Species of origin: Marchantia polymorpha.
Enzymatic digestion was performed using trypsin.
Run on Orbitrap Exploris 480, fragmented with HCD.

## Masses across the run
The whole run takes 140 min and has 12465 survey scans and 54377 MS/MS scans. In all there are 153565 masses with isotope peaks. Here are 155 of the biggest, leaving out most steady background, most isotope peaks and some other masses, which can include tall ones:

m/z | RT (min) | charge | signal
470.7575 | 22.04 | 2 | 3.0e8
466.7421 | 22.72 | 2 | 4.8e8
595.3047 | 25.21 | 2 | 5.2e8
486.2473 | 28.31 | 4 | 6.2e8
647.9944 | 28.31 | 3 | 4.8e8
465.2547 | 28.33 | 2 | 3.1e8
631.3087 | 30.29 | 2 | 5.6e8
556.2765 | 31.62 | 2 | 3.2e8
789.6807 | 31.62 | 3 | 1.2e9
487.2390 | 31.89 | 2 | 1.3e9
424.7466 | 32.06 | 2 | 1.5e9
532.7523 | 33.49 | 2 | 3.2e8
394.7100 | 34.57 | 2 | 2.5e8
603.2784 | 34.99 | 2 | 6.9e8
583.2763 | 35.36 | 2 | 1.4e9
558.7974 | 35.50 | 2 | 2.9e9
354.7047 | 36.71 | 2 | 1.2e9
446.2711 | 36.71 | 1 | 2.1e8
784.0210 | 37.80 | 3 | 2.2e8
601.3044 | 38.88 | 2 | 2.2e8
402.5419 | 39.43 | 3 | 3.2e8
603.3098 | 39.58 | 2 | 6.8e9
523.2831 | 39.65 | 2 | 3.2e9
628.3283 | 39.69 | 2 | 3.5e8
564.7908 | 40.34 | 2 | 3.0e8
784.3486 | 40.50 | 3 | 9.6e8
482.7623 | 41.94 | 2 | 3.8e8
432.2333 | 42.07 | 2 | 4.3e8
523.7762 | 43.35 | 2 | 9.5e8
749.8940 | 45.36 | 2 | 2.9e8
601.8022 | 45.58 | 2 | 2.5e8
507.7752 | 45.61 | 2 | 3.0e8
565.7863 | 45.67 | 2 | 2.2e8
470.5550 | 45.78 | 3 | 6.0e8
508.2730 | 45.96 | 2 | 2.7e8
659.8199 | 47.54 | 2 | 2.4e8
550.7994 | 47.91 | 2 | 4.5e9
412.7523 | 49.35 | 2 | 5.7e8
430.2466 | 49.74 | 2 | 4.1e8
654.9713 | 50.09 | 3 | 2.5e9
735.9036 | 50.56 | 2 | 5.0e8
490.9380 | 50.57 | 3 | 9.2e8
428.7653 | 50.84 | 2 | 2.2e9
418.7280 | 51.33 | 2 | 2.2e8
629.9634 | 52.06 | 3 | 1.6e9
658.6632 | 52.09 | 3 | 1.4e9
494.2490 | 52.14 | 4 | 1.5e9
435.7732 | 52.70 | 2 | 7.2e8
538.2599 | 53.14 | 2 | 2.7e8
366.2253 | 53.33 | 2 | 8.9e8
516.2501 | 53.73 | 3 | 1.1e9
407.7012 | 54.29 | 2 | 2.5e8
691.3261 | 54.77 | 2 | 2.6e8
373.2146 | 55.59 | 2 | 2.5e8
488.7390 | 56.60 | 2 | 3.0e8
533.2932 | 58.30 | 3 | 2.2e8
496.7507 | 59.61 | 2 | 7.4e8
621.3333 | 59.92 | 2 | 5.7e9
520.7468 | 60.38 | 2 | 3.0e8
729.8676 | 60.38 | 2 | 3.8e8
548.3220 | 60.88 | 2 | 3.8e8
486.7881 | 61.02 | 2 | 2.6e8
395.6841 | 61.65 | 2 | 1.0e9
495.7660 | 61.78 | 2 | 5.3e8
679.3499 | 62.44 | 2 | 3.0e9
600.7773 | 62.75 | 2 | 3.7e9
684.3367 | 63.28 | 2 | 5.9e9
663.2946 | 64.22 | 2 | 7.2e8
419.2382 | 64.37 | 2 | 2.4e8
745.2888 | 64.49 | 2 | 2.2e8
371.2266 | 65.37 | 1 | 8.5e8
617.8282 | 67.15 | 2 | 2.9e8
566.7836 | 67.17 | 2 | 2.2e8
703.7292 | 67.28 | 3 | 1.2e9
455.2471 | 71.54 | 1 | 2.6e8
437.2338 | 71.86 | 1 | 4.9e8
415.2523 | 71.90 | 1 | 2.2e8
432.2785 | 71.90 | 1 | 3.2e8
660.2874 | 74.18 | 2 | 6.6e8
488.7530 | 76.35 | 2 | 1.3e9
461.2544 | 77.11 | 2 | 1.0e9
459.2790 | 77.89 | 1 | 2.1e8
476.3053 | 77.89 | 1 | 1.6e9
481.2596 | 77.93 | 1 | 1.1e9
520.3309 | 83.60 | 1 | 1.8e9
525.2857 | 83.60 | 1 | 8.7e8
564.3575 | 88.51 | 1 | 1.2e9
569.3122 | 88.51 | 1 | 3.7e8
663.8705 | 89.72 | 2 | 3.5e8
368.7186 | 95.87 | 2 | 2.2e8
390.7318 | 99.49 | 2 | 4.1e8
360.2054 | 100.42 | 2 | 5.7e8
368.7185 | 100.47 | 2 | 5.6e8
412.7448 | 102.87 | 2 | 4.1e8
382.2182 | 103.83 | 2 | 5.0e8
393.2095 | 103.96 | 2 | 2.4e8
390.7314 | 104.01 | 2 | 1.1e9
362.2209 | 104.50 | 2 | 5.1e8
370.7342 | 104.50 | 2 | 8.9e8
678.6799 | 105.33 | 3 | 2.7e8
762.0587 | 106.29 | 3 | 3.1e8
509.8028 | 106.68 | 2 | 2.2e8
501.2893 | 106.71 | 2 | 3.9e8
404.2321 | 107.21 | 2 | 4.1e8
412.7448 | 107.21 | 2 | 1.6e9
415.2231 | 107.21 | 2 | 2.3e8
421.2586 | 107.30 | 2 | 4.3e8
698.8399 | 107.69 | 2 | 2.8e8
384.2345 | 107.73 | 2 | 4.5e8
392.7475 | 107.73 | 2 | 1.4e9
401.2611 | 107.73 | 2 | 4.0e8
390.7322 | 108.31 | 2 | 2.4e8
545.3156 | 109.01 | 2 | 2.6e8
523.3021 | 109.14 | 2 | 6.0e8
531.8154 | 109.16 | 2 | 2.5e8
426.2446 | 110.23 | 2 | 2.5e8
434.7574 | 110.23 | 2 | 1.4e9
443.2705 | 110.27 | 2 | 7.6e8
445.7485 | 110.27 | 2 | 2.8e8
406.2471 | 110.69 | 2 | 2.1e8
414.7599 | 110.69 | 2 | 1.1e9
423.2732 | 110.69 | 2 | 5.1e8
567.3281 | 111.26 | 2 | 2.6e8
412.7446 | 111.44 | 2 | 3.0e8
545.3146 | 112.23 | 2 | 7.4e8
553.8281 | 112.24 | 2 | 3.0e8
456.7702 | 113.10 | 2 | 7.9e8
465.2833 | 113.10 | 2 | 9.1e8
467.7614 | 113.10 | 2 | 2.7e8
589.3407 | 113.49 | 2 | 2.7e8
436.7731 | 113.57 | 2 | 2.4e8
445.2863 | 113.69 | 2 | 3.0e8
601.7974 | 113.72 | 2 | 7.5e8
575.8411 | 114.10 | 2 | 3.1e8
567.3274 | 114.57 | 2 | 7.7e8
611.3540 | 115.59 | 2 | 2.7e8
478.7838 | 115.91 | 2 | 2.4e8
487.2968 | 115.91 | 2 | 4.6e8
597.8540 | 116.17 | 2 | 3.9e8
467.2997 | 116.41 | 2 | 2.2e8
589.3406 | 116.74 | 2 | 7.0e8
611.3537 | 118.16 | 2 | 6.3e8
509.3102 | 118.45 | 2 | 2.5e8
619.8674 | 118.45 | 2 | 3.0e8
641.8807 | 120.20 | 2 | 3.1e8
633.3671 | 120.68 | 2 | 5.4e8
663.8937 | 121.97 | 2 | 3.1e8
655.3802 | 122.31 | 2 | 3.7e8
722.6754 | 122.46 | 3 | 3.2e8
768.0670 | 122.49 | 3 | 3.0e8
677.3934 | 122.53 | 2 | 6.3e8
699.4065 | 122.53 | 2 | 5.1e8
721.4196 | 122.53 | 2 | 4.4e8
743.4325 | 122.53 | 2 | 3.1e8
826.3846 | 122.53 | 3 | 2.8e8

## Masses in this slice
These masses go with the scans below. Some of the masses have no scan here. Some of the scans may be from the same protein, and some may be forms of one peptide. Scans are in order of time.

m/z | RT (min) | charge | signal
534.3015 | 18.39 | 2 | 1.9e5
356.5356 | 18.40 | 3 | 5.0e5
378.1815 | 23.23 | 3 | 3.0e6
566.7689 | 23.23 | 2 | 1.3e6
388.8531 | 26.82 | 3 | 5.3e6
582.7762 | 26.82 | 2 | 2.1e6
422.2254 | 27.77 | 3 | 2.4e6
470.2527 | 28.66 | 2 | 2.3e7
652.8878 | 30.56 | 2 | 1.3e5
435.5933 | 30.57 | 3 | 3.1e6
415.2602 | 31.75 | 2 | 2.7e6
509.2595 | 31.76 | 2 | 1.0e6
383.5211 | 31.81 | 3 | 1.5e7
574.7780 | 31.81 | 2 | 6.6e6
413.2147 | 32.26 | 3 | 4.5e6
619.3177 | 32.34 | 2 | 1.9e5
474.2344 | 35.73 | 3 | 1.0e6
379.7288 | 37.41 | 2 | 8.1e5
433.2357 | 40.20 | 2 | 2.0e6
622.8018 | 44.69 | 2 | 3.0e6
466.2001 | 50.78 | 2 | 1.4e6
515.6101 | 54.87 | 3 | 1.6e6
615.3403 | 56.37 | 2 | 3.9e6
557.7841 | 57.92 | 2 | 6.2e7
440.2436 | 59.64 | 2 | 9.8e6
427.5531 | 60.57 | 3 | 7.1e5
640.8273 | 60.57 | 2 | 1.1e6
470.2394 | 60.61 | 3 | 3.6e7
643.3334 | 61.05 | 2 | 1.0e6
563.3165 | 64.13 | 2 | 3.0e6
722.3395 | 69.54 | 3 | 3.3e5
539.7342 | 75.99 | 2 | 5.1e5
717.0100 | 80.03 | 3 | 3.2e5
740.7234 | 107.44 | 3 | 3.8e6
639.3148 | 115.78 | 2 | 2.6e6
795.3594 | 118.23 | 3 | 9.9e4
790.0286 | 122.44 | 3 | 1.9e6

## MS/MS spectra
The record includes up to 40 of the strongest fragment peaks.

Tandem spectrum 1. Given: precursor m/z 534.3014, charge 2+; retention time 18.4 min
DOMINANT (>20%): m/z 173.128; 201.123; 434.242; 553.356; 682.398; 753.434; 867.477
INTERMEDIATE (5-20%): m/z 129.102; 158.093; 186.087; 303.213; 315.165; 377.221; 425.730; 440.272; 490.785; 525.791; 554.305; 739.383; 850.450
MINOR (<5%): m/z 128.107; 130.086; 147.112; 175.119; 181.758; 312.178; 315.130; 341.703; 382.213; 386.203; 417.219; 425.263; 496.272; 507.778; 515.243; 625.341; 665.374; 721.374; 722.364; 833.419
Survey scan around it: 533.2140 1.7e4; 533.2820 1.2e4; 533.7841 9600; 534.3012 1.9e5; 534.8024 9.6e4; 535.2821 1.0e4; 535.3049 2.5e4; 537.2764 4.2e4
Fragment assignments: 129.102 y1-H2O, 130.086 y1-NH3, 147.112 y1, 158.093 int(NA-CO), 173.128 a2, 186.087 int(NA), 201.123 b2, 303.213 y2, 315.130 int(NAE), 315.165 b3, 341.703 y5++, 377.221 y6++, 386.203 b4, 425.730 y7-NH3++, 434.242 y7++, 440.272 y3, 490.785 y8++, 515.243 b5, 525.791 precursor-NH3++, 553.356 y4, 665.374 y5-NH3, 682.398 y5, 753.434 y6, 850.450 y7-NH3, 867.477 y7
Best hit: SLNAEIHRK (prob. 99%)
Protein: Large ribosomal subunit protein uL18 C-terminal eukaryotes domain-containing protein (AXG93_406s1560, A0A176VBC0)

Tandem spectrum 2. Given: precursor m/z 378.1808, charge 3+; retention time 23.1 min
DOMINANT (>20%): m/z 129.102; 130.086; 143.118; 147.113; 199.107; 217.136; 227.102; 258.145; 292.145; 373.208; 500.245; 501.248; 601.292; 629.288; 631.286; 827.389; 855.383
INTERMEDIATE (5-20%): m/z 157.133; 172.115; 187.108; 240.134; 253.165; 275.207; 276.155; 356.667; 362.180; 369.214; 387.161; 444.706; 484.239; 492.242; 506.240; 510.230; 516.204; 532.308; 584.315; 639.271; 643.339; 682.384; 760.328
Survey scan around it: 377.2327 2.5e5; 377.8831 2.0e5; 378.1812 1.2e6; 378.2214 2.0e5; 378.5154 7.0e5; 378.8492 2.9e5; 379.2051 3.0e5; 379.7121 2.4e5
Fragment assignments: 129.102 y1-H2O, 130.086 y1-NH3, 147.113 y1, 187.108 y3++, 199.107 int(EP-CO), 217.136 a2, 227.102 int(EP), 258.145 y2-H2O, 276.155 y2, 373.208 y3, 387.161 int(RDD), 444.706 y7++, 484.239 y4-H2O, 492.242 y8-H2O++, 500.245 int(LRDD), 501.248 y8++, 516.204 int(RDDE), 631.286 b5, 760.328 b6
Best hit: MLRDDEPEK (prob. 99%)
Protein: Large ribosomal subunit protein uL18 C-terminal eukaryotes domain-containing protein (AXG93_406s1560, A0A176VBC0)

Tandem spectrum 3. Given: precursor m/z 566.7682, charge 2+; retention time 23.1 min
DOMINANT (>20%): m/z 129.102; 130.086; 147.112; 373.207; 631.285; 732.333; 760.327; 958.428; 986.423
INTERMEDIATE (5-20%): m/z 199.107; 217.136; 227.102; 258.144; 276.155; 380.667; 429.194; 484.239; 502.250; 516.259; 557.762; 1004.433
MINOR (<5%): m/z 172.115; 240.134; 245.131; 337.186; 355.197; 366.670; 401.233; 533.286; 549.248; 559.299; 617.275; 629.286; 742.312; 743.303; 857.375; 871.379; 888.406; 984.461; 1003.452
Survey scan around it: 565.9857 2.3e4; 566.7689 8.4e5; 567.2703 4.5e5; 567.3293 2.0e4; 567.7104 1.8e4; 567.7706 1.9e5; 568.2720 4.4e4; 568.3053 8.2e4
The same neutral mass as scan 2, at another charge and at about the same time. The peaks in common include scan 2's b5, b6, y1, y2 and y3.
Fragment assignments: 129.102 y1-H2O, 130.086 y1-NH3, 147.112 y1, 199.107 int(EP-CO), 217.136 a2, 227.102 int(EP), 245.131 b2, 258.144 y2-H2O, 276.155 y2, 355.197 y3-H2O, 373.207 y3, 380.667 b6++, 401.233 b3, 429.194 b7++, 484.239 y4-H2O, 502.250 y4, 516.259 b4, 557.762 precursor-H2O++, 617.275 y5, 631.285 b5, 732.333 a6, 742.312 b6-H2O, 743.303 b6-NH3, 760.327 b6, 857.375 b7, 871.379 y7-NH3, 888.406 y7, 958.428 a8, 984.461 y8-NH3, 986.423 b8
Best hit: MLRDDEPEK (prob. 99%)
Protein: Large ribosomal subunit protein uL18 C-terminal eukaryotes domain-containing protein (AXG93_406s1560, A0A176VBC0)

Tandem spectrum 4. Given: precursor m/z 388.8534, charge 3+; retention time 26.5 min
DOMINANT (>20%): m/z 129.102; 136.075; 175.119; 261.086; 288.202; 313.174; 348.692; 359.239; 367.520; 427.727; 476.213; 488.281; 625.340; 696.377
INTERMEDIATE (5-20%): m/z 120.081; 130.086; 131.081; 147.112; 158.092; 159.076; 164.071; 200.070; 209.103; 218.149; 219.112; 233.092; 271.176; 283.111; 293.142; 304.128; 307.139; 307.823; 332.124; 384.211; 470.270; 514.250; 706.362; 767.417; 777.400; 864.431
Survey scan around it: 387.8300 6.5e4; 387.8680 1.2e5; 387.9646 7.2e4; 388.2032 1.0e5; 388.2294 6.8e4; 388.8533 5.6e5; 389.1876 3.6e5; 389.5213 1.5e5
Fragment assignments: 131.081 int(SA-CO), 136.075 Imm-Y, 158.092 y1-NH3, 159.076 int(SA), 175.119 y1, 209.103 int(AH), 271.176 y2-NH3, 283.111 a2, 288.202 y2, 313.174 y5++, 348.692 y6++, 359.239 y3, 367.520 precursor-CH4SO+++, 384.211 y7++, 427.727 y8++, 470.270 y4-H2O, 476.213 b5-CH4SO, 488.281 y4, 625.340 y5, 696.377 y6, 767.417 y7
Best hit: M[+15.9949]YSAAHEAIR (prob. 99%)
Protein: Large ribosomal subunit protein uL18 C-terminal eukaryotes domain-containing protein (AXG93_406s1560, A0A176VBC0)

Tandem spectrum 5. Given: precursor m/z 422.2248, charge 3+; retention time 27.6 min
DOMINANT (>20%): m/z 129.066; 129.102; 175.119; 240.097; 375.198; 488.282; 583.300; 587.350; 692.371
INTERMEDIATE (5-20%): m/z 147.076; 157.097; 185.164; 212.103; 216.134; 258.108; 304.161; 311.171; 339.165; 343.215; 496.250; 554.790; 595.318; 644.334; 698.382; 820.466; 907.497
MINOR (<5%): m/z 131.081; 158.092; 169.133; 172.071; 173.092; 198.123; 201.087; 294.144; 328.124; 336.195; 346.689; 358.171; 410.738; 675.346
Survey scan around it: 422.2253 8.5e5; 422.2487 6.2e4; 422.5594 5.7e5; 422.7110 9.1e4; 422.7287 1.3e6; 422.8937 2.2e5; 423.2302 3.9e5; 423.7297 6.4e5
Fragment assignments: 129.102 a2, 157.097 b2, 158.092 y1-NH3, 172.071 int(GGG), 175.119 y1, 198.123 int(SK-H2O), 216.134 int(SK), 346.689 y6++, 358.171 b5, 410.738 y7++, 496.250 y4, 554.790 y11++, 583.300 y12++, 595.318 y5, 675.346 y6-NH3, 692.371 y6, 820.466 y7, 907.497 y8
Best hit: VGGGSSKPVSSFR (prob. 99%)
Protein: SH3 domain-containing protein (AXG93_909s1190, A0A176VEG8)

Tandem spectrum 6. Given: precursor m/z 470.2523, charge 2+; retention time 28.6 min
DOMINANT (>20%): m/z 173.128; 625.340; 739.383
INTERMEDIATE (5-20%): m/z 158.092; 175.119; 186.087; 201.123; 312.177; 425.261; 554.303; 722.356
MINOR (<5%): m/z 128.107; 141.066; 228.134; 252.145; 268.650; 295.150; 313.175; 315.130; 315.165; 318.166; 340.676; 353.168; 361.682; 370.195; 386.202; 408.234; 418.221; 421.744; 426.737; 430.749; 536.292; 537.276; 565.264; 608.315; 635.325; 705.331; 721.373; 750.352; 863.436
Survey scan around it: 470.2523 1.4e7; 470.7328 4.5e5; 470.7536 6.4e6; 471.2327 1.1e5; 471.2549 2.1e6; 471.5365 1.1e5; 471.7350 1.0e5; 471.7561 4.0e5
Against scan 1, the neutral mass is about 128.10 Da lighter. Recurring here: scan 1's b2, b3 and b4. Moved by the same mass: that scan's y2 to 175.119 (y1 here), y3 to 312.177 (y2 here), y4 to 425.261 (y3 here), y5 to 554.303 (y4 here), y6 to 625.340 (y5 here).
Fragment assignments: 158.092 y1-NH3, 173.128 a2, 175.119 y1, 186.087 int(NA), 201.123 b2, 228.134 int(LN), 268.650 y4-H2O++, 295.150 y2-NH3, 312.177 y2, 313.175 y5++, 315.130 int(NAE), 315.165 b3, 361.682 y6-NH3++, 370.195 y6++, 386.202 b4, 408.234 y3-NH3, 418.221 y7-NH3++, 425.261 y3, 426.737 y7++, 536.292 y4-H2O, 537.276 y4-NH3, 554.303 y4, 608.315 y5-NH3, 625.340 y5, 721.373 y6-H2O, 722.356 y6-NH3, 739.383 y6
Best hit: SLNAEIHR (prob. 99%)
Protein: Large ribosomal subunit protein uL18 C-terminal eukaryotes domain-containing protein (AXG93_406s1560, A0A176VBC0)

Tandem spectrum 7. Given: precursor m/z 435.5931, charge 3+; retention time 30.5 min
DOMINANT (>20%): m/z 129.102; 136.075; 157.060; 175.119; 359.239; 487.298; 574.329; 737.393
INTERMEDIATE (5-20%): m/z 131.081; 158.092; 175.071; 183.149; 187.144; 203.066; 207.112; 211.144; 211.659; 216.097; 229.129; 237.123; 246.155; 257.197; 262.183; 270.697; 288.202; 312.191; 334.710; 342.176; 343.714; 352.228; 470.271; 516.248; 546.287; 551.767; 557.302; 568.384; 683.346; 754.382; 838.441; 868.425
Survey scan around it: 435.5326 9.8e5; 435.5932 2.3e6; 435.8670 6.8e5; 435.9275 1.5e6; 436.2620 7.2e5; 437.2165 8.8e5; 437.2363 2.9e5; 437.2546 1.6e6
Fragment assignments: 129.102 b2++, 136.075 Imm-Y, 158.092 y1-NH3, 175.119 y1, 183.149 int(PL-CO), 211.144 int(PL), 216.097 int(SQ), 229.129 y2-NH3, 246.155 y2, 257.197 b2, 312.191 int(PLT), 359.239 y3, 470.271 y4-NH3, 487.298 y4, 557.302 y5-NH3, 568.384 b5, 574.329 y5, 737.393 y6, 838.441 y7
Best hit: KKPLTYSQLAR (prob. 99%)
Protein: SH3 domain-containing protein (AXG93_909s1190, A0A176VEG8)
Probable second peptide in the scan: SDAYNAHEEIR [z=3] - 203.066 b2, 288.202 y2, 546.287 y4, 683.346 y5, 754.382 y6, 868.425 y7

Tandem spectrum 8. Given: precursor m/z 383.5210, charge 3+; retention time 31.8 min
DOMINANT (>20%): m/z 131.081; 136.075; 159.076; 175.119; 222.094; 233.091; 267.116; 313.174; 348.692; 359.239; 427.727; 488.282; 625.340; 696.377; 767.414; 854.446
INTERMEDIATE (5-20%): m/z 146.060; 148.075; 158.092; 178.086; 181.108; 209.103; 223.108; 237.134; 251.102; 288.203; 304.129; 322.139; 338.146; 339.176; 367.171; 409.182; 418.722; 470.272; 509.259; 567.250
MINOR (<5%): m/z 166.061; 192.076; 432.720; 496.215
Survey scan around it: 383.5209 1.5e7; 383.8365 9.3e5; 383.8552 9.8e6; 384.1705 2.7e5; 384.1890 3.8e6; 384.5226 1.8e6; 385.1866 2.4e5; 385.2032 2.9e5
Compared with scan 4, this peptide measures about 16.00 Da lighter. Recurring here: scan 4's y3, y4, y5, y5++, y6, y6++, y7 and y8++.
Fragment assignments: 131.081 int(SA-CO), 136.075 Imm-Y, 158.092 y1-NH3, 159.076 int(SA), 175.119 y1, 181.108 int(AH-CO), 209.103 int(AH), 223.108 int(YS-CO), 233.091 int(YS-H2O), 251.102 int(YS), 267.116 a2, 288.203 y2, 313.174 y5++, 322.139 b6-H2O++, 338.146 int(AHE), 348.692 y6++, 359.239 y3, 367.171 int(SAAH), 409.182 int(AAHE), 418.722 y8-H2O++, 427.727 y8++, 470.272 y4-H2O, 488.282 y4, 509.259 y9++, 625.340 y5, 696.377 y6, 767.414 y7, 854.446 y8
Best hit: MYSAAHEAIR (prob. 99%)
Protein: Large ribosomal subunit protein uL18 C-terminal eukaryotes domain-containing protein (AXG93_406s1560, A0A176VBC0)

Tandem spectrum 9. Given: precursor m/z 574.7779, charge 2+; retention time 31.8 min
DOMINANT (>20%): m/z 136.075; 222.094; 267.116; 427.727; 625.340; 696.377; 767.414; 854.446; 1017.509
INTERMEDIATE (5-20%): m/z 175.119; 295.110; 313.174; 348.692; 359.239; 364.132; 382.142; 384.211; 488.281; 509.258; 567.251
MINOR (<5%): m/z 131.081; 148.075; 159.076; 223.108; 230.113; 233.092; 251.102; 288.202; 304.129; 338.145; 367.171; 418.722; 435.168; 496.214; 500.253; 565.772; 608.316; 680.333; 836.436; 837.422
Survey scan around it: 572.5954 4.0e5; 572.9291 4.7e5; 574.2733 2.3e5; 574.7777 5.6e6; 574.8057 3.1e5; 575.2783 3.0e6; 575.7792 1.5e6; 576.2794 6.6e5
The same neutral mass as scan 8, in a different charge state and at about the same time. Recurring here: that scan's y5, y5++, y6, y6++, y7, y8, y8++ and y9++.
Fragment assignments: 131.081 int(SA-CO), 136.075 Imm-Y, 159.076 int(SA), 175.119 y1, 223.108 int(YS-CO), 230.113 int(SAA), 233.092 int(YS-H2O), 251.102 int(YS), 267.116 a2, 288.202 y2, 295.110 b2, 313.174 y5++, 338.145 int(AHE), 348.692 y6++, 359.239 y3, 364.132 b3-H2O, 367.171 int(SAAH), 382.142 b3, 384.211 y7++, 418.722 y8-H2O++, 427.727 y8++, 435.168 b4-H2O, 488.281 y4, 500.253 y9-H2O++, 509.258 y9++, 565.772 precursor-H2O++, 608.316 y5-NH3, 625.340 y5, 696.377 y6, 767.414 y7, 836.436 y8-H2O, 837.422 y8-NH3, 854.446 y8, 1017.509 y9
Best hit: MYSAAHEAIR (prob. 99%)
Protein: Large ribosomal subunit protein uL18 C-terminal eukaryotes domain-containing protein (AXG93_406s1560, A0A176VBC0)

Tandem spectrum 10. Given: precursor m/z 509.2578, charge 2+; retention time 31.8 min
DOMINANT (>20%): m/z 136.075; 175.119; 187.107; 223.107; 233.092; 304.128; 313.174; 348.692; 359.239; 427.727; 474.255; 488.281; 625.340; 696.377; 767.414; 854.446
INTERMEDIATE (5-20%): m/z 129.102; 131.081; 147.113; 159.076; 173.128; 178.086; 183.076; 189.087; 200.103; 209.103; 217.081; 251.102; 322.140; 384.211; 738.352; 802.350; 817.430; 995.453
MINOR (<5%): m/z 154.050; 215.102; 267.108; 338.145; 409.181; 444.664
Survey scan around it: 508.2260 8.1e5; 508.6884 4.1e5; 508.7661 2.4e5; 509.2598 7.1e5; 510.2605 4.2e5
Against scan 8, the neutral mass is about 131.04 Da lighter. Recurring here: scan 8's y4, y5, y5++, y6, y6++, y7, y8 and y8++.
Fragment assignments: 131.081 int(SA-CO), 136.075 Imm-Y, 159.076 int(SA), 175.119 y1, 209.103 int(AH), 223.107 a2, 233.092 b2-H2O, 251.102 b2, 267.108 int(HE), 304.128 b3-H2O, 313.174 y5++, 322.140 b3, 338.145 int(AHE), 348.692 y6++, 359.239 y3, 384.211 y7++, 409.181 int(AAHE), 427.727 y8++, 488.281 y4, 625.340 y5, 696.377 y6, 767.414 y7, 854.446 y8
Best hit: YSAAHEAIR (prob. 99%)
Protein: Large ribosomal subunit protein uL18 C-terminal eukaryotes domain-containing protein (AXG93_406s1560, A0A176VBC0)

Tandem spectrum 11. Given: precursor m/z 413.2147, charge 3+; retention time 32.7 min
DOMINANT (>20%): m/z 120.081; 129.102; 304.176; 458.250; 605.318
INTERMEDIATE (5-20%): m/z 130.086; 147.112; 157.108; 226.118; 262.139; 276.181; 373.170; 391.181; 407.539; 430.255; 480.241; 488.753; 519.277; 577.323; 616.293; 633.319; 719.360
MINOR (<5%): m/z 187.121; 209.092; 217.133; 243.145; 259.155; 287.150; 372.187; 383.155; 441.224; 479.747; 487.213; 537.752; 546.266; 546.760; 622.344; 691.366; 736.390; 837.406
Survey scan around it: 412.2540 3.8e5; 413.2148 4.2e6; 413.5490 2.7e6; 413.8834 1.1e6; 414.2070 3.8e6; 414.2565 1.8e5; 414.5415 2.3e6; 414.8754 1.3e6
Fragment assignments: 120.081 Imm-F, 129.102 y1-H2O, 130.086 y1-NH3, 147.112 y1, 243.145 int(NK), 262.139 y2, 276.181 a2, 287.150 b2-NH3, 304.176 b2, 372.187 int(NKE), 373.170 y3-H2O, 391.181 y3, 407.539 precursor-NH3+++, 430.255 a4, 441.224 b4-NH3, 458.250 b4, 479.747 b8-H2O++, 480.241 b8-NH3++, 487.213 int(NKED), 488.753 b8++, 519.277 y4, 537.752 b9-NH3++, 546.266 b9++, 577.323 a5, 605.318 b5, 616.293 y5-NH3, 633.319 y5, 691.366 a6, 719.360 b6, 837.406 y7
Best hit: RFPGFNKEDK (prob. 99%)
Protein: Large ribosomal subunit protein uL18 C-terminal eukaryotes domain-containing protein (AXG93_406s1560, A0A176VBC0)

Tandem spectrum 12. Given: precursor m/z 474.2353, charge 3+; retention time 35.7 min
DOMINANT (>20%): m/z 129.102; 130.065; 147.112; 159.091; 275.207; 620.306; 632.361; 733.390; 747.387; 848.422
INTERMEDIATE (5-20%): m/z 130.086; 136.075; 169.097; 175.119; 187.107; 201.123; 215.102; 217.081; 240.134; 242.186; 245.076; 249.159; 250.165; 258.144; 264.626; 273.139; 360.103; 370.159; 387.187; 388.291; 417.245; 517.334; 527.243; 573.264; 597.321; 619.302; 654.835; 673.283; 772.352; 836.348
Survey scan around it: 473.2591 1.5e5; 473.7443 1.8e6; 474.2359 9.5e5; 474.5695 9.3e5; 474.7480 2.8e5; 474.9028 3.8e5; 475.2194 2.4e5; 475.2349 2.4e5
Fragment assignments: 129.102 y1-H2O, 130.086 y1-NH3, 147.112 y1, 159.091 Imm-W, 240.134 b2-H2O, 250.165 y4-H2O++, 258.144 b2, 275.207 y2, 360.103 int(DDE), 370.159 b3-NH3, 387.187 b3, 388.291 y3, 517.334 y4, 573.264 b4, 632.361 y5, 747.387 y6
Best hit: KEEWTDDELKK (prob. 99%)
Protein: SH3 domain-containing protein (AXG93_909s1190, A0A176VEG8)

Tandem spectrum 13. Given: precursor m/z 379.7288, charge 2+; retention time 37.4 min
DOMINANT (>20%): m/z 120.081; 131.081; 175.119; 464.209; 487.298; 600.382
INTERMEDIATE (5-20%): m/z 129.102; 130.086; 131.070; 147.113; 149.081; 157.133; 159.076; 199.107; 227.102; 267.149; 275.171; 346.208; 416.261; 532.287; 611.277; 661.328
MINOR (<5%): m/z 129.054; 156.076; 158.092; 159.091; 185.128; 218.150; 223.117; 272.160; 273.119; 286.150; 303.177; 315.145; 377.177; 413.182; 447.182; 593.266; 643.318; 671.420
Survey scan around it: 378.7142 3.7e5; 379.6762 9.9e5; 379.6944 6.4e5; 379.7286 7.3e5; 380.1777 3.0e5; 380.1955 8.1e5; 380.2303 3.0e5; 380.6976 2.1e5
Fragment assignments: 131.081 a2, 158.092 y1-NH3, 159.076 b2, 175.119 y1, 272.160 b3, 286.150 y2-NH3, 303.177 y2, 416.261 y3, 487.298 y4, 600.382 y5, 671.420 y6
Best hit: SALALQR (prob. 85%); SAIALQR (prob. 10%)
Leucine and isoleucine cannot be told apart here.
Protein: SH3 domain-containing protein (AXG93_909s1190, A0A176VEG8)

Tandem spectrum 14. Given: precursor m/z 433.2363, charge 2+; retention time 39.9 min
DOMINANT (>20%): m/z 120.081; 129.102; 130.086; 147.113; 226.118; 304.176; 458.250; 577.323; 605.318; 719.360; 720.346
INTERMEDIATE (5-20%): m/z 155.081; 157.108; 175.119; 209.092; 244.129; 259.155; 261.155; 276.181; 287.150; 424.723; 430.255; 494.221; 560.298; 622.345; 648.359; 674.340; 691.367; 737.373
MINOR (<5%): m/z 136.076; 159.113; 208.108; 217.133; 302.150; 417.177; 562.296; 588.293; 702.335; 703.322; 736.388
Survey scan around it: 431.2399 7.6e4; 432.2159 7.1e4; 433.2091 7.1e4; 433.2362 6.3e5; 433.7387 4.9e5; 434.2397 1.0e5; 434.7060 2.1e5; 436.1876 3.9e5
Compared with scan 11, the neutral mass is about 372.16 Da lighter. Shared peaks include scan 11's b2, b4, b5, b6 and y1. Moved by the same mass: scan 11's y5 to 261.155 (y2 here).
Fragment assignments: 120.081 Imm-F, 129.102 y1-H2O, 130.086 y1-NH3, 147.113 y1, 155.081 int(PG), 244.129 y2-NH3, 261.155 y2, 276.181 a2, 287.150 b2-NH3, 302.150 int(FPG), 304.176 b2, 424.723 precursor-NH3++, 430.255 a4, 458.250 b4, 562.296 y5, 577.323 a5, 588.293 b5-NH3, 605.318 b5, 691.367 a6, 702.335 b6-NH3, 719.360 b6
Best hit: RFPGFNK (prob. 98%)
Protein: Large ribosomal subunit protein uL18 C-terminal eukaryotes domain-containing protein (AXG93_406s1560, A0A176VBC0)

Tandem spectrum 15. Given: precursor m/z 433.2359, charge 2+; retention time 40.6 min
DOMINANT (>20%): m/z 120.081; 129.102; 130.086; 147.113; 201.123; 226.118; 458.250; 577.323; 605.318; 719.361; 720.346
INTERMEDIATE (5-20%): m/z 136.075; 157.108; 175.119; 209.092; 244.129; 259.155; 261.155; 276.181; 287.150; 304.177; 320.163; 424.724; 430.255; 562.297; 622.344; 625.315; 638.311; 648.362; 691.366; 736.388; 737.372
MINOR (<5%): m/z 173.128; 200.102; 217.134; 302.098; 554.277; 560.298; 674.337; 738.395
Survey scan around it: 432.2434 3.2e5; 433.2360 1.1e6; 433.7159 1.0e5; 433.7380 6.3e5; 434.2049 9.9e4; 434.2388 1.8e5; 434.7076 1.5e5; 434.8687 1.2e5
The same precursor as scan 14. Recurring here: scan 14's b2, b4, b5, b6, y1, y2 and y5.
Fragment assignments: 120.081 Imm-F, 129.102 y1-H2O, 130.086 y1-NH3, 147.113 y1, 244.129 y2-NH3, 261.155 y2, 276.181 a2, 287.150 b2-NH3, 304.177 b2, 424.724 precursor-NH3++, 430.255 a4, 458.250 b4, 562.297 y5, 577.323 a5, 605.318 b5, 691.366 a6, 719.361 b6
Best hit: RFPGFNK (prob. 99%)
Protein: Large ribosomal subunit protein uL18 C-terminal eukaryotes domain-containing protein (AXG93_406s1560, A0A176VBC0)

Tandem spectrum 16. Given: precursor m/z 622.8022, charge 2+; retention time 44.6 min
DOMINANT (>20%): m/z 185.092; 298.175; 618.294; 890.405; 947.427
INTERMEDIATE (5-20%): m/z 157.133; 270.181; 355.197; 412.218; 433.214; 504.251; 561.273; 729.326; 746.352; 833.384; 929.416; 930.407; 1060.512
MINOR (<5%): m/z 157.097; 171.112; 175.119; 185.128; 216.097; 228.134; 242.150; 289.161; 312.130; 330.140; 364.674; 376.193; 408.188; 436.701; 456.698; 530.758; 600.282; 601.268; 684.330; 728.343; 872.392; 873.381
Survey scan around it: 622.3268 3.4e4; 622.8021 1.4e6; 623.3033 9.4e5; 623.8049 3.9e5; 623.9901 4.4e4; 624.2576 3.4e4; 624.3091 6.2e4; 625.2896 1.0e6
Fragment assignments: 157.097 a2, 157.133 int(AL-CO), 171.112 int(LG), 175.119 y1, 185.092 b2, 185.128 int(AL), 216.097 int(SQ), 228.134 int(LGG), 242.150 int(ALG), 270.181 a3, 289.161 y3, 298.175 b3, 330.140 int(GGSQ), 355.197 b4, 364.674 y9-H2O++, 376.193 y4, 408.188 y10-H2O++, 412.218 b5, 433.214 y5, 436.701 y11-H2O++, 504.251 y6, 530.758 y13++, 561.273 y7, 600.282 y8-H2O, 601.268 y8-NH3, 618.294 y8, 684.330 b8, 728.343 y9-H2O, 729.326 y9-NH3, 746.352 y9, 833.384 y10, 872.392 y11-H2O, 873.381 y11-NH3, 890.405 y11, 929.416 y12-H2O, 930.407 y12-NH3, 947.427 y12, 1060.512 y13
Best hit: [+42.0106]-AALGGSQGGAGSGGR (prob. 99%)
Protein: SH3 domain-containing protein (AXG93_909s1190, A0A176VEG8)

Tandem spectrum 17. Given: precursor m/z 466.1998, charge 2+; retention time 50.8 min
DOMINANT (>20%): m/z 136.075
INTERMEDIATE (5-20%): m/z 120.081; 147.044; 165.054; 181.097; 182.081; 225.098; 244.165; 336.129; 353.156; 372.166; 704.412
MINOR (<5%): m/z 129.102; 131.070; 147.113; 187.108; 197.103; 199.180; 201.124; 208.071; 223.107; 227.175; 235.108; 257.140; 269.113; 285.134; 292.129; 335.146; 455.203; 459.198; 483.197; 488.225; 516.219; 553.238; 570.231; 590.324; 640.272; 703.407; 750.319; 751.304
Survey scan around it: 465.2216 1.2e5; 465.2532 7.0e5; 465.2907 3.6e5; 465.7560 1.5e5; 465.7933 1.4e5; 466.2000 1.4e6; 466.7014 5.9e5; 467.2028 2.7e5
Fragment assignments: 120.081 Imm-F, 136.075 Imm-Y, 182.081 y1, 197.103 int(SH-CO), 225.098 int(SH), 235.108 int(FS), 257.140 int(HF-CO), 269.113 y2, 285.134 int(HF), 292.129 b2, 335.146 int(QSH-H2O), 353.156 int(QSH), 372.166 int(SHF), 459.198 int(SHFS), 488.225 a4, 516.219 b4, 553.238 y4, 640.272 y5, 750.319 b6, 751.304 y6-NH3
Best hit: YQSHFSY (prob. 75%); other (prob. 25%)
Protein: Large ribosomal subunit protein uL18 C-terminal eukaryotes domain-containing protein (AXG93_406s1560, A0A176VBC0), if the peptide is right

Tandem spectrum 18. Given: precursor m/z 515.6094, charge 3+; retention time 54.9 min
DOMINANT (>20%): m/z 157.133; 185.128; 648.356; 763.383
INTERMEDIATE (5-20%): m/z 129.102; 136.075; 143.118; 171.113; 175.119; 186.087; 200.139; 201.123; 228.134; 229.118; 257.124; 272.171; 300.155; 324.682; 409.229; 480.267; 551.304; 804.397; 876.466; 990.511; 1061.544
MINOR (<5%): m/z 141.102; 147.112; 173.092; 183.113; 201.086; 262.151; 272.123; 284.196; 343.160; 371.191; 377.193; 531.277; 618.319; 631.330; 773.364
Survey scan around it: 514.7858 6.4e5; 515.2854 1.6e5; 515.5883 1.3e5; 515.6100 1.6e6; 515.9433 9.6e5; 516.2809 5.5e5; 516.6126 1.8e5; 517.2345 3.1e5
Fragment assignments: 143.118 int(AV-CO), 157.133 a2, 171.113 int(AV), 173.092 int(EA-CO), 175.119 y1, 185.128 b2, 186.087 int(AN), 200.139 int(NI-CO), 201.086 int(EA), 201.123 int(VE-CO), 228.134 int(NI), 229.118 int(VE), 257.124 int(AAN), 272.123 int(EAA), 272.171 y2, 284.196 b3, 300.155 int(AVE), 324.682 y6++, 343.160 int(NID), 371.191 int(AVEA), 377.193 int(PAAH), 409.229 y3, 480.267 y4, 531.277 y10++, 551.304 y5, 648.356 y6, 763.383 y7, 876.466 y8, 990.511 y9, 1061.544 y10
Best hit: LAVEAANIDPAAHPR (prob. 99%)
Protein: SH3 domain-containing protein (AXG93_909s1190, A0A176VEG8)

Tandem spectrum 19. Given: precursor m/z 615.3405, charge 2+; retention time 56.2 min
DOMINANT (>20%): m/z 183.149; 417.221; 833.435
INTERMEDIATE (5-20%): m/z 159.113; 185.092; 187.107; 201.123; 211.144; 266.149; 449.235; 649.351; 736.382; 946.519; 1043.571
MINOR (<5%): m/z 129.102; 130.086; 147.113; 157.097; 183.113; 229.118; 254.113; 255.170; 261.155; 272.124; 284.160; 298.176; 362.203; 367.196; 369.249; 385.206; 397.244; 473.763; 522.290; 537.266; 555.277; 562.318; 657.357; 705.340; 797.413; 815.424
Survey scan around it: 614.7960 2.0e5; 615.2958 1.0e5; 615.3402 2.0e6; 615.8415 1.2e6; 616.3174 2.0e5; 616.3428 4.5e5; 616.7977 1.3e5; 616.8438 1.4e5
Fragment assignments: 129.102 y1-H2O, 130.086 y1-NH3, 147.113 y1, 157.097 int(SP-CO), 159.113 a2, 183.113 int(SI-H2O), 183.149 int(PL-CO), 185.092 int(SP), 187.107 b2, 201.123 int(SI), 211.144 int(PL), 254.113 int(PSS-H2O), 261.155 y3, 266.149 b3-H2O, 272.124 int(PSS), 284.160 b3, 298.176 int(SPL), 362.203 y4, 369.249 a4, 385.206 int(LPSS), 397.244 b4, 417.221 y9++, 449.235 y5, 473.763 y10++, 522.290 y11++, 562.318 y6, 649.351 y7, 736.382 y8, 815.424 y9-H2O, 833.435 y9, 946.519 y10, 1043.571 y11
Best hit: VSPLPSSISTGGK (prob. 99%)
Protein: SH3 domain-containing protein (AXG93_909s1190, A0A176VEG8)

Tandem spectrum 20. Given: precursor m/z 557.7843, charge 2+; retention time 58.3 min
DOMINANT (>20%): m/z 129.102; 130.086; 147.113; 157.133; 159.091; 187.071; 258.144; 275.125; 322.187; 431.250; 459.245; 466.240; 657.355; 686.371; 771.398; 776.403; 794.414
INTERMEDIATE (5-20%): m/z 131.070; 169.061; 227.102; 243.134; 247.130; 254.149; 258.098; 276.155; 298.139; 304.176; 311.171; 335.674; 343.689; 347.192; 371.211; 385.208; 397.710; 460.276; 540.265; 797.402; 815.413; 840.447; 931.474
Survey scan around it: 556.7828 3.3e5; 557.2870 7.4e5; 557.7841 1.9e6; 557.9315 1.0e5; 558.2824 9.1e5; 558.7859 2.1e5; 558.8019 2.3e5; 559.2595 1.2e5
Fragment assignments: 129.102 y1-H2O, 130.086 y1-NH3, 147.113 y1, 169.061 b2-H2O, 187.071 b2, 258.144 y2-H2O, 276.155 y2, 298.139 int(PEA), 343.689 y6++, 460.276 y4, 540.265 int(PEALE), 686.371 y6, 797.402 y7-H2O, 815.413 y7
Best hit: EGLEPEALEK (prob. 99%)
Protein: Large ribosomal subunit protein uL18 C-terminal eukaryotes domain-containing protein (AXG93_406s1560, A0A176VBC0)

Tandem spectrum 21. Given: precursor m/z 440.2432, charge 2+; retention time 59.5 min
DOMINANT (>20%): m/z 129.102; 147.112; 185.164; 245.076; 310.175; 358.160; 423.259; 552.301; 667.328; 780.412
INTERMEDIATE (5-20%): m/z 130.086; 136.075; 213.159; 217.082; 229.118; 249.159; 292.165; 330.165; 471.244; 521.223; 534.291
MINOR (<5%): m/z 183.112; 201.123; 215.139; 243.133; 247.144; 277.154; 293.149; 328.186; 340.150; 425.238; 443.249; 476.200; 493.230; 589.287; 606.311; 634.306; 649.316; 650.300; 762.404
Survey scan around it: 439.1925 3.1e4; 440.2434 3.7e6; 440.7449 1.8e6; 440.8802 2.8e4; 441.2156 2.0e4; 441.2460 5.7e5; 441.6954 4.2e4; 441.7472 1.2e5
Fragment assignments: 129.102 y1-H2O, 130.086 y1-NH3, 136.075 Imm-Y, 147.112 y1, 185.164 a2, 201.123 int(LD-CO), 213.159 b2, 215.139 int(EL-CO), 217.082 int(DE-CO), 229.118 int(LD), 243.133 int(EL), 245.076 int(DE), 249.159 int(LY-CO), 277.154 int(LY), 292.165 y2-H2O, 293.149 y2-NH3, 310.175 y2, 328.186 b3, 340.150 int(LDE-H2O), 358.160 int(LDE), 423.259 y3, 471.244 int(LDEL), 521.223 int(DELY), 534.291 y4-H2O, 552.301 y4, 649.316 y5-H2O, 650.300 y5-NH3, 667.328 y5, 762.404 y6-H2O, 780.412 y6
Best hit: VLDELYK (prob. 99%)
Protein: SH3 domain-containing protein (AXG93_909s1190, A0A176VEG8)

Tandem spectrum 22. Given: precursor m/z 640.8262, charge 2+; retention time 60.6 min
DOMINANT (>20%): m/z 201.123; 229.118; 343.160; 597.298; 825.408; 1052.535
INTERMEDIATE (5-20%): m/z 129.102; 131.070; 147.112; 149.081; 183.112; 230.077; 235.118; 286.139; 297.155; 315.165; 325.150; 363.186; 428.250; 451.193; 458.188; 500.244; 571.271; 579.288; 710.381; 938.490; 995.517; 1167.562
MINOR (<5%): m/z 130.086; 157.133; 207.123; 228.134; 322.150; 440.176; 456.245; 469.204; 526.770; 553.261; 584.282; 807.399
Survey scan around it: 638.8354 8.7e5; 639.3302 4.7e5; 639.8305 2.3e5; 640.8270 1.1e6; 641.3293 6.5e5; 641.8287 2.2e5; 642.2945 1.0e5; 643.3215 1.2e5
Fragment assignments: 129.102 y1-H2O, 130.086 y1-NH3, 147.112 y1, 201.123 a2, 207.123 int(PH-CO), 228.134 int(GGL), 229.118 b2, 230.077 int(DGG), 235.118 int(PH), 286.139 b3, 315.165 a4, 322.150 int(PHS), 325.150 b4-H2O, 343.160 b4, 363.186 y3, 428.250 a5, 451.193 int(PHSE), 456.245 b5, 500.244 y4, 526.770 y10++, 553.261 b6-H2O, 571.271 b6, 579.288 y5-H2O, 584.282 y11++, 597.298 y5, 710.381 y6, 807.399 y7-H2O, 825.408 y7, 938.490 y8, 995.517 y9, 1052.535 y10, 1167.562 y11
Best hit: LDGGLDIPHSEK (prob. 99%)
Protein: Large ribosomal subunit protein uL18 C-terminal eukaryotes domain-containing protein (AXG93_406s1560, A0A176VBC0)

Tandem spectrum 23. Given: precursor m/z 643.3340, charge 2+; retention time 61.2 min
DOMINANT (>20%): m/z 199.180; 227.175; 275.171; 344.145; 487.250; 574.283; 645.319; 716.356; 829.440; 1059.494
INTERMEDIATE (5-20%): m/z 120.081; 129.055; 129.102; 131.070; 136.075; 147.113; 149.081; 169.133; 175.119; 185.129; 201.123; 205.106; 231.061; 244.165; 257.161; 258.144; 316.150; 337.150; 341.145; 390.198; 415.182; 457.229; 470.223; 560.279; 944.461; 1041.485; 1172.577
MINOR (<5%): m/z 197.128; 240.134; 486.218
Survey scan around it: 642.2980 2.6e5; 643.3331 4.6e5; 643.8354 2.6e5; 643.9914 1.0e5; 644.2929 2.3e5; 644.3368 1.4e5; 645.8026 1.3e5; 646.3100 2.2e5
Fragment assignments: 129.102 y1-H2O, 147.113 y1, 185.129 int(LA), 199.180 a2, 227.175 b2, 231.061 int(N[+0.9840]D), 257.161 y2-H2O, 258.144 y2-NH3, 275.171 y2, 341.145 int(PDQ), 344.145 int(LN[+0.9840]D), 390.198 y3, 415.182 int(N[+0.9840]DLA), 457.229 b4, 470.223 y4-NH3, 487.250 y4, 574.283 y5, 645.319 y6, 716.356 y7, 829.440 y8, 944.461 y9, 1041.485 y10-H2O, 1059.494 y10, 1172.577 y11
Best hit: LLN[+0.9840]DLAASPDQK (prob. 99%)
Protein: SH3 domain-containing protein (AXG93_909s1190, A0A176VEG8)

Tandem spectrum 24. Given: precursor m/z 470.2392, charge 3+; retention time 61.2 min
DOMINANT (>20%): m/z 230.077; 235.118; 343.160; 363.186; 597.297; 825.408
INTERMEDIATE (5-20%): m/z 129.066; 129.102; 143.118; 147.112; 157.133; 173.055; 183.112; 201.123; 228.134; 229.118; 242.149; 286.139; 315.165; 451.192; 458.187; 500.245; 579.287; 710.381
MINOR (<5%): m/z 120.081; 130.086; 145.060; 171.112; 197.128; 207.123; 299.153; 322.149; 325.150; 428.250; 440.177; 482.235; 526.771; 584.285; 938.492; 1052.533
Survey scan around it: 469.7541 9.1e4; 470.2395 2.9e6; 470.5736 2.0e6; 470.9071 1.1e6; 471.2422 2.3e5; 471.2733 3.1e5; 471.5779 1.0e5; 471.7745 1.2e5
Compared with scan 22, the neutral mass is about 128.06 Da heavier. Recurring here: that scan's y4, y5, y6, y7, y8, y10, y10++ and y11++.
Fragment assignments: 129.066 b2, 129.102 y1-H2O, 130.086 y1-NH3, 143.118 int(GL-CO), 145.060 int(DG-CO), 147.112 y1, 171.112 int(GL), 173.055 int(DG), 201.123 int(LD-CO), 207.123 int(PH-CO), 228.134 int(GGL), 229.118 int(LD), 230.077 int(DGG), 235.118 int(PH), 242.149 b3, 286.139 int(LDG), 299.153 y5++, 322.149 int(PHS), 343.160 int(LDGG), 363.186 y3, 451.192 int(PHSE), 482.235 y4-H2O, 500.245 y4, 526.771 y10++, 579.287 y5-H2O, 584.285 y11++, 597.297 y5, 710.381 y6, 825.408 y7, 938.492 y8, 1052.533 y10
Best hit: GALDGGLDIPHSEK (prob. 99%)
Protein: Large ribosomal subunit protein uL18 C-terminal eukaryotes domain-containing protein (AXG93_406s1560, A0A176VBC0)

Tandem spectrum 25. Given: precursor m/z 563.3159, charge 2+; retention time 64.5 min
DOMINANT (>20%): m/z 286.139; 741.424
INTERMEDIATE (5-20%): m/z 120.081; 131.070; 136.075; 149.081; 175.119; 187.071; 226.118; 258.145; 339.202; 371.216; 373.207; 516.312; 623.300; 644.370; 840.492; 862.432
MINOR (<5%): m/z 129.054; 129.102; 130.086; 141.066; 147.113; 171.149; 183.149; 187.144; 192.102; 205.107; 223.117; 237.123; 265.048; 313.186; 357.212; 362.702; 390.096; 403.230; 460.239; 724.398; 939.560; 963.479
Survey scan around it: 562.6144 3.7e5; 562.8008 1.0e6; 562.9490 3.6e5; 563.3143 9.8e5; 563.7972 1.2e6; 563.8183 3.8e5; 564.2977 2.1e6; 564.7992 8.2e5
Fragment assignments: 175.119 y1, 187.071 b2, 226.118 int(PQ), 258.145 a3, 286.139 b3, 339.202 int(PQI), 362.702 y6-NH3++, 371.216 y6++, 403.230 y3, 516.312 y4, 644.370 y5, 724.398 y6-NH3, 741.424 y6, 840.492 y7, 939.560 y8
Best hit: ADVVPQIVER (prob. 99%)
Protein: SH3 domain-containing protein (AXG93_909s1190, A0A176VEG8)

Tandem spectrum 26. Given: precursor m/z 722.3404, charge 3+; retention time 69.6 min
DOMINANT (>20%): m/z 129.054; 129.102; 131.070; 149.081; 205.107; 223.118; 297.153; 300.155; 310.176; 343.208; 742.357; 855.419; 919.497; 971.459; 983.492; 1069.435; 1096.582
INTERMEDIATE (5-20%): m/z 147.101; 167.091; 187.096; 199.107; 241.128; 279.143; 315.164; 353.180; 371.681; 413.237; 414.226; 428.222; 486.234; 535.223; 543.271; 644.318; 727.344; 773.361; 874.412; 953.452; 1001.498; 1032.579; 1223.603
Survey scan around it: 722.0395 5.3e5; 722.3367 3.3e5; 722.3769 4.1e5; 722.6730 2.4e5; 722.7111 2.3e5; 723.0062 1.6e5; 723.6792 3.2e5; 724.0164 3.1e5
Fragment assignments: 343.208 y3, 353.180 int(PPGT), 371.681 b7++, 428.222 b8++, 486.234 y9-H3PO4++, 535.223 y9++, 543.271 y5-H3PO4, 644.318 y6-H3PO4, 742.357 b7, 773.361 y7-H3PO4, 874.412 y8-H3PO4, 919.497 b9-CH4SO, 971.459 y9-H3PO4, 983.492 b9, 1032.579 b10-CH4SO, 1069.435 y9, 1096.582 b10
Best hit: KPPGTM[+15.9949]NLQIPTETMS[+79.9663]PAR (prob. 70%); KPP[+15.9949]GTMNLQIPTETMS[+79.9663]PAR (prob. 20%)
Localization is not certain.
Protein: SH3 domain-containing protein (AXG93_909s1190, A0A176VEG8)

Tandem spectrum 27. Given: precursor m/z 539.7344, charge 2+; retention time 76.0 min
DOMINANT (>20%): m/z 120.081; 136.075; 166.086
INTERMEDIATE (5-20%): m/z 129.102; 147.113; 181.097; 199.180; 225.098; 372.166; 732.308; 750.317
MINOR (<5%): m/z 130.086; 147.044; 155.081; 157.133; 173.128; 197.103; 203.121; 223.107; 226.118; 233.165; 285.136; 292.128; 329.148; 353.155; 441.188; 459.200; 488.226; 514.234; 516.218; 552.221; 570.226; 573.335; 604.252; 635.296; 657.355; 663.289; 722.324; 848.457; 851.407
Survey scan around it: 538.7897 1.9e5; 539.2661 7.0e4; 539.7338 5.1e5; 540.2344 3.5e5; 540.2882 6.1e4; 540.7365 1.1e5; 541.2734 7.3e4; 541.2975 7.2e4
Fragment assignments: 120.081 Imm-F, 136.075 Imm-Y, 166.086 y1, 197.103 int(SH-CO), 225.098 int(SH), 285.136 int(HF), 292.128 b2, 329.148 y2, 353.155 int(QSH), 372.166 int(SHF), 459.200 int(SHFS), 488.226 a4, 516.218 b4, 663.289 b5, 722.324 a6, 732.308 b6-H2O, 750.317 b6
Best hit: YQSHFSYF (prob. 98%)
Protein: Large ribosomal subunit protein uL18 C-terminal eukaryotes domain-containing protein (AXG93_406s1560, A0A176VBC0)

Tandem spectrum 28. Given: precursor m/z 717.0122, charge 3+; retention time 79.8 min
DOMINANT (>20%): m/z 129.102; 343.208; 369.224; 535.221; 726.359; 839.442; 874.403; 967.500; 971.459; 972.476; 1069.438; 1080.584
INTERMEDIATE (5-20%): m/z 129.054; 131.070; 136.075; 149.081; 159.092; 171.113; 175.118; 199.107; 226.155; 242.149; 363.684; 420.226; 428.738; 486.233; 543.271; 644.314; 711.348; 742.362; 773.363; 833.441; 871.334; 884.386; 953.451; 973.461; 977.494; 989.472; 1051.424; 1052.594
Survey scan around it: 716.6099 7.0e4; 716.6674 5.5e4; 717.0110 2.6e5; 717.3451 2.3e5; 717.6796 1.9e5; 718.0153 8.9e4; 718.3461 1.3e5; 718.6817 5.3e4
Fragment assignments: 171.113 int(PT-CO), 175.118 y1, 199.107 int(PT), 226.155 b2, 242.149 int(LQ), 343.208 y3, 363.684 b7++, 420.226 b8++, 486.233 y9-H3PO4++, 535.221 y9++, 543.271 y5-H3PO4, 644.314 y6-H3PO4, 726.359 b7, 773.363 y7-H3PO4, 839.442 b8, 871.334 y7, 874.403 y8-H3PO4, 967.500 b9, 971.459 y9-H3PO4, 1051.424 y9-H2O, 1052.594 a10, 1069.438 y9, 1080.584 b10
Best hit: KPPGTMNLQIPTETMS[+79.9663]PAR (prob. 95%)
Protein: SH3 domain-containing protein (AXG93_909s1190, A0A176VEG8)

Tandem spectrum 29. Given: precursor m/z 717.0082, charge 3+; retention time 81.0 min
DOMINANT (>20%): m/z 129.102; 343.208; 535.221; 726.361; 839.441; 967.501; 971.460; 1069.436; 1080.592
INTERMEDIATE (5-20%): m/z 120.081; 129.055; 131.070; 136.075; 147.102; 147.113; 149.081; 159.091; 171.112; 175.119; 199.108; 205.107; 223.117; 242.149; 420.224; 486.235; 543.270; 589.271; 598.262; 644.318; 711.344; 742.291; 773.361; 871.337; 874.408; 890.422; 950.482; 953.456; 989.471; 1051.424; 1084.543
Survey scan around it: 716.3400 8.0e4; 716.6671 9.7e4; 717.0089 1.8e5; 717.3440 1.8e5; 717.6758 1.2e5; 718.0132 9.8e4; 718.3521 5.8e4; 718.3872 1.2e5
Same precursor as scan 28. Shared peaks include that scan's b8++, b9, b10, y1, y3, y7, y9 and y9++.
Fragment assignments: 171.112 int(PT-CO), 175.119 y1, 199.108 int(PT), 242.149 int(LQ), 343.208 y3, 420.224 b8++, 486.235 y9-H3PO4++, 535.221 y9++, 543.270 y5-H3PO4, 598.262 int(PPGTMN), 644.318 y6-H3PO4, 726.361 b7, 742.291 y6, 773.361 y7-H3PO4, 839.441 b8, 871.337 y7, 874.408 y8-H3PO4, 950.482 b9-NH3, 967.501 b9, 971.460 y9-H3PO4, 1051.424 y9-H2O, 1069.436 y9, 1080.592 b10, 1084.543 y10-H3PO4
Best hit: KPPGTMNLQIPTETMS[+79.9663]PAR (prob. 98%)
Protein: SH3 domain-containing protein (AXG93_909s1190, A0A176VEG8)

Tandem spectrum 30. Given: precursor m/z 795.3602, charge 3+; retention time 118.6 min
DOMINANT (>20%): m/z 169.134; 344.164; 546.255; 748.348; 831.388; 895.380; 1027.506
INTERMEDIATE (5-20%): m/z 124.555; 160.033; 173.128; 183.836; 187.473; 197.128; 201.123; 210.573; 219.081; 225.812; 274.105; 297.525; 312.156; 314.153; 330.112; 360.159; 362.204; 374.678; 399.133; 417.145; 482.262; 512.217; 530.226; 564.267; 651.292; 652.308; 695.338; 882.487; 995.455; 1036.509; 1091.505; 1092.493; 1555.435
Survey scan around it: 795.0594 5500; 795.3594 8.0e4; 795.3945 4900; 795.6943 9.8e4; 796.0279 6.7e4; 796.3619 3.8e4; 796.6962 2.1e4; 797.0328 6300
Fragment assignments: 169.134 int(PV-CO), 197.128 int(PV), 201.123 y2-NH3, 219.081 int(SM), 274.105 int(SAD), 312.156 int(DPV), 330.112 b3-H2O, 344.164 int(PVM[+15.9949]), 360.159 int(LMD), 362.204 y4, 374.678 y8++, 417.145 b4-H2O, 530.226 b5-H2O, 546.255 y11++, 564.267 y6, 651.292 y7, 748.348 y8, 831.388 y9-CH4SO, 895.380 y9, 1027.506 y11-CH4SO, 1091.505 y11
Best hit: ESMSLMDLISADPVM[+15.9949]PSSDGSAK (prob. 90%)
Protein: SH3 domain-containing protein (AXG93_909s1190, A0A176VEG8)

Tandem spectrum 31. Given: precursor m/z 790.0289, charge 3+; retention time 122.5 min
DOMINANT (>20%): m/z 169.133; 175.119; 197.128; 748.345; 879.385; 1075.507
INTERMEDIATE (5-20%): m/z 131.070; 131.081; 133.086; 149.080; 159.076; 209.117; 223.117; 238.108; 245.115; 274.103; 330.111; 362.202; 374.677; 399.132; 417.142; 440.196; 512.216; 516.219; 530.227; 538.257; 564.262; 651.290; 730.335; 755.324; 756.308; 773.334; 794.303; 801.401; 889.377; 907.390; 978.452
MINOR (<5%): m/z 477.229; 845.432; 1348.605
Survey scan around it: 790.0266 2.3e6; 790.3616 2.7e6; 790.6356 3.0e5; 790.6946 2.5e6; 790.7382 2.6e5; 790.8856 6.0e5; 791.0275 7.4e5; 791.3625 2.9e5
Relative to scan 30, the neutral mass is about 15.99 Da lighter. Shared peaks include that scan's y4, y6, y7, y8 and y8++. Shifted by that mass, divided by the ion's charge: that scan's y9 to 879.385, y11 to 1075.507, y11++ to 538.257.
Fragment assignments: 131.081 int(SA-CO), 159.076 int(SA), 169.133 int(PV-CO), 197.128 int(PV), 274.103 int(SAD), 330.111 b3-H2O, 362.202 y4, 374.677 y8++, 417.142 b4-H2O, 440.196 y9++, 477.229 y5, 530.227 b5-H2O, 538.257 y11++, 564.262 y6, 651.290 y7, 730.335 y8-H2O, 748.345 y8, 794.303 b7, 879.385 y9, 889.377 b8-H2O, 907.390 b8, 978.452 y10, 1075.507 y11, 1348.605 y14
Best hit: ESMSLMDLISADPVMPSSDGSAK (prob. 99%)
Protein: SH3 domain-containing protein (AXG93_909s1190, A0A176VEG8)

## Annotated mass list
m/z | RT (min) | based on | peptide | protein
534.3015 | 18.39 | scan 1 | SLNAEIHRK | Large ribosomal subunit protein uL18 C-terminal eukaryotes domain-containing protein (A0A176VBC0)
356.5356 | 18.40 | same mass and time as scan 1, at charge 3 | SLNAEIHRK | Large ribosomal subunit protein uL18 C-terminal eukaryotes domain-containing protein (A0A176VBC0)
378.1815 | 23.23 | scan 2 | MLRDDEPEK | Large ribosomal subunit protein uL18 C-terminal eukaryotes domain-containing protein (A0A176VBC0)
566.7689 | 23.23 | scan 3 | MLRDDEPEK | Large ribosomal subunit protein uL18 C-terminal eukaryotes domain-containing protein (A0A176VBC0)
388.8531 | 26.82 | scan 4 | M[+15.9949]YSAAHEAIR | Large ribosomal subunit protein uL18 C-terminal eukaryotes domain-containing protein (A0A176VBC0)
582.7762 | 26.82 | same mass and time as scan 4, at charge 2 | M[+15.9949]YSAAHEAIR | Large ribosomal subunit protein uL18 C-terminal eukaryotes domain-containing protein (A0A176VBC0)
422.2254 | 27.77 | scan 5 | VGGGSSKPVSSFR | SH3 domain-containing protein (A0A176VEG8)
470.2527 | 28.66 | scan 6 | SLNAEIHR | Large ribosomal subunit protein uL18 C-terminal eukaryotes domain-containing protein (A0A176VBC0)
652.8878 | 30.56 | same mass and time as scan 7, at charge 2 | KKPLTYSQLAR | SH3 domain-containing protein (A0A176VEG8)
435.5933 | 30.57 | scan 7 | KKPLTYSQLAR | SH3 domain-containing protein (A0A176VEG8)
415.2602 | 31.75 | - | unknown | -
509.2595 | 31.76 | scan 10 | YSAAHEAIR | Large ribosomal subunit protein uL18 C-terminal eukaryotes domain-containing protein (A0A176VBC0)
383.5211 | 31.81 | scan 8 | MYSAAHEAIR | Large ribosomal subunit protein uL18 C-terminal eukaryotes domain-containing protein (A0A176VBC0)
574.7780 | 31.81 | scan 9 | MYSAAHEAIR | Large ribosomal subunit protein uL18 C-terminal eukaryotes domain-containing protein (A0A176VBC0)
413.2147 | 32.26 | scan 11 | RFPGFNKEDK | Large ribosomal subunit protein uL18 C-terminal eukaryotes domain-containing protein (A0A176VBC0)
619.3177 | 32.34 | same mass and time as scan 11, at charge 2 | RFPGFNKEDK | Large ribosomal subunit protein uL18 C-terminal eukaryotes domain-containing protein (A0A176VBC0)
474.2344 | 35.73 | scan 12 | KEEWTDDELKK | SH3 domain-containing protein (A0A176VEG8)
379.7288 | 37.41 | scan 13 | SALALQR | SH3 domain-containing protein (A0A176VEG8)
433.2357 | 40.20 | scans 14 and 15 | RFPGFNK | Large ribosomal subunit protein uL18 C-terminal eukaryotes domain-containing protein (A0A176VBC0)
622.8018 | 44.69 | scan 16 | [+42.0106]-AALGGSQGGAGSGGR | SH3 domain-containing protein (A0A176VEG8)
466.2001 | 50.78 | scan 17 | YQSHFSY (uncertain) | Large ribosomal subunit protein uL18 C-terminal eukaryotes domain-containing protein (A0A176VBC0), if the peptide is right
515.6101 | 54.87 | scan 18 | LAVEAANIDPAAHPR | SH3 domain-containing protein (A0A176VEG8)
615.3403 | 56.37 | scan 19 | VSPLPSSISTGGK | SH3 domain-containing protein (A0A176VEG8)
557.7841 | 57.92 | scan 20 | EGLEPEALEK | Large ribosomal subunit protein uL18 C-terminal eukaryotes domain-containing protein (A0A176VBC0)
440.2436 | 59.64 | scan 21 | VLDELYK | SH3 domain-containing protein (A0A176VEG8)
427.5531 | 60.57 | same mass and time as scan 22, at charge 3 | LDGGLDIPHSEK | Large ribosomal subunit protein uL18 C-terminal eukaryotes domain-containing protein (A0A176VBC0)
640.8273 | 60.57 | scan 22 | LDGGLDIPHSEK | Large ribosomal subunit protein uL18 C-terminal eukaryotes domain-containing protein (A0A176VBC0)
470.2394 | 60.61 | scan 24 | GALDGGLDIPHSEK | Large ribosomal subunit protein uL18 C-terminal eukaryotes domain-containing protein (A0A176VBC0)
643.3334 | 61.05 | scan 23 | LLN[+0.9840]DLAASPDQK | SH3 domain-containing protein (A0A176VEG8)
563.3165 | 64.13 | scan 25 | ADVVPQIVER | SH3 domain-containing protein (A0A176VEG8)
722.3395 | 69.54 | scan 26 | KPPGTM[+15.9949]NLQIPTETMS[+79.9663]PAR (site uncertain) | SH3 domain-containing protein (A0A176VEG8)
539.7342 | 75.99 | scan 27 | YQSHFSYF | Large ribosomal subunit protein uL18 C-terminal eukaryotes domain-containing protein (A0A176VBC0)
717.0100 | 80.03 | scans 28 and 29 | KPPGTMNLQIPTETMS[+79.9663]PAR | SH3 domain-containing protein (A0A176VEG8)
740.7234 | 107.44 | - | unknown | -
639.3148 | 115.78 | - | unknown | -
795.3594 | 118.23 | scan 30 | ESMSLMDLISADPVM[+15.9949]PSSDGSAK | SH3 domain-containing protein (A0A176VEG8)
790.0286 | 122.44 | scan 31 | ESMSLMDLISADPVMPSSDGSAK | SH3 domain-containing protein (A0A176VEG8)

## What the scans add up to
- Scans 1, 2, 3, 4, 6, 8, 9, 10, 11, 14, 15, 20, 22, 24 and 27: 11 peptides of Large ribosomal subunit protein uL18 C-terminal eukaryotes domain-containing protein (AXG93_406s1560, A0A176VBC0). These scans cover residues 188-220, 233-249 and 252-271 of its 318 residues. Scan 17 may belong here too.
- Scans 5, 7, 12, 13, 16, 18, 19, 21, 23, 25, 26, 28, 29, 30 and 31: 12 peptides of SH3 domain-containing protein (AXG93_909s1190, A0A176VEG8). These scans cover residues 2-58, 74-96, 182-206, 544-556, 711-717, 853-859, 875-885 and 1096-1108 of its 1214 residues.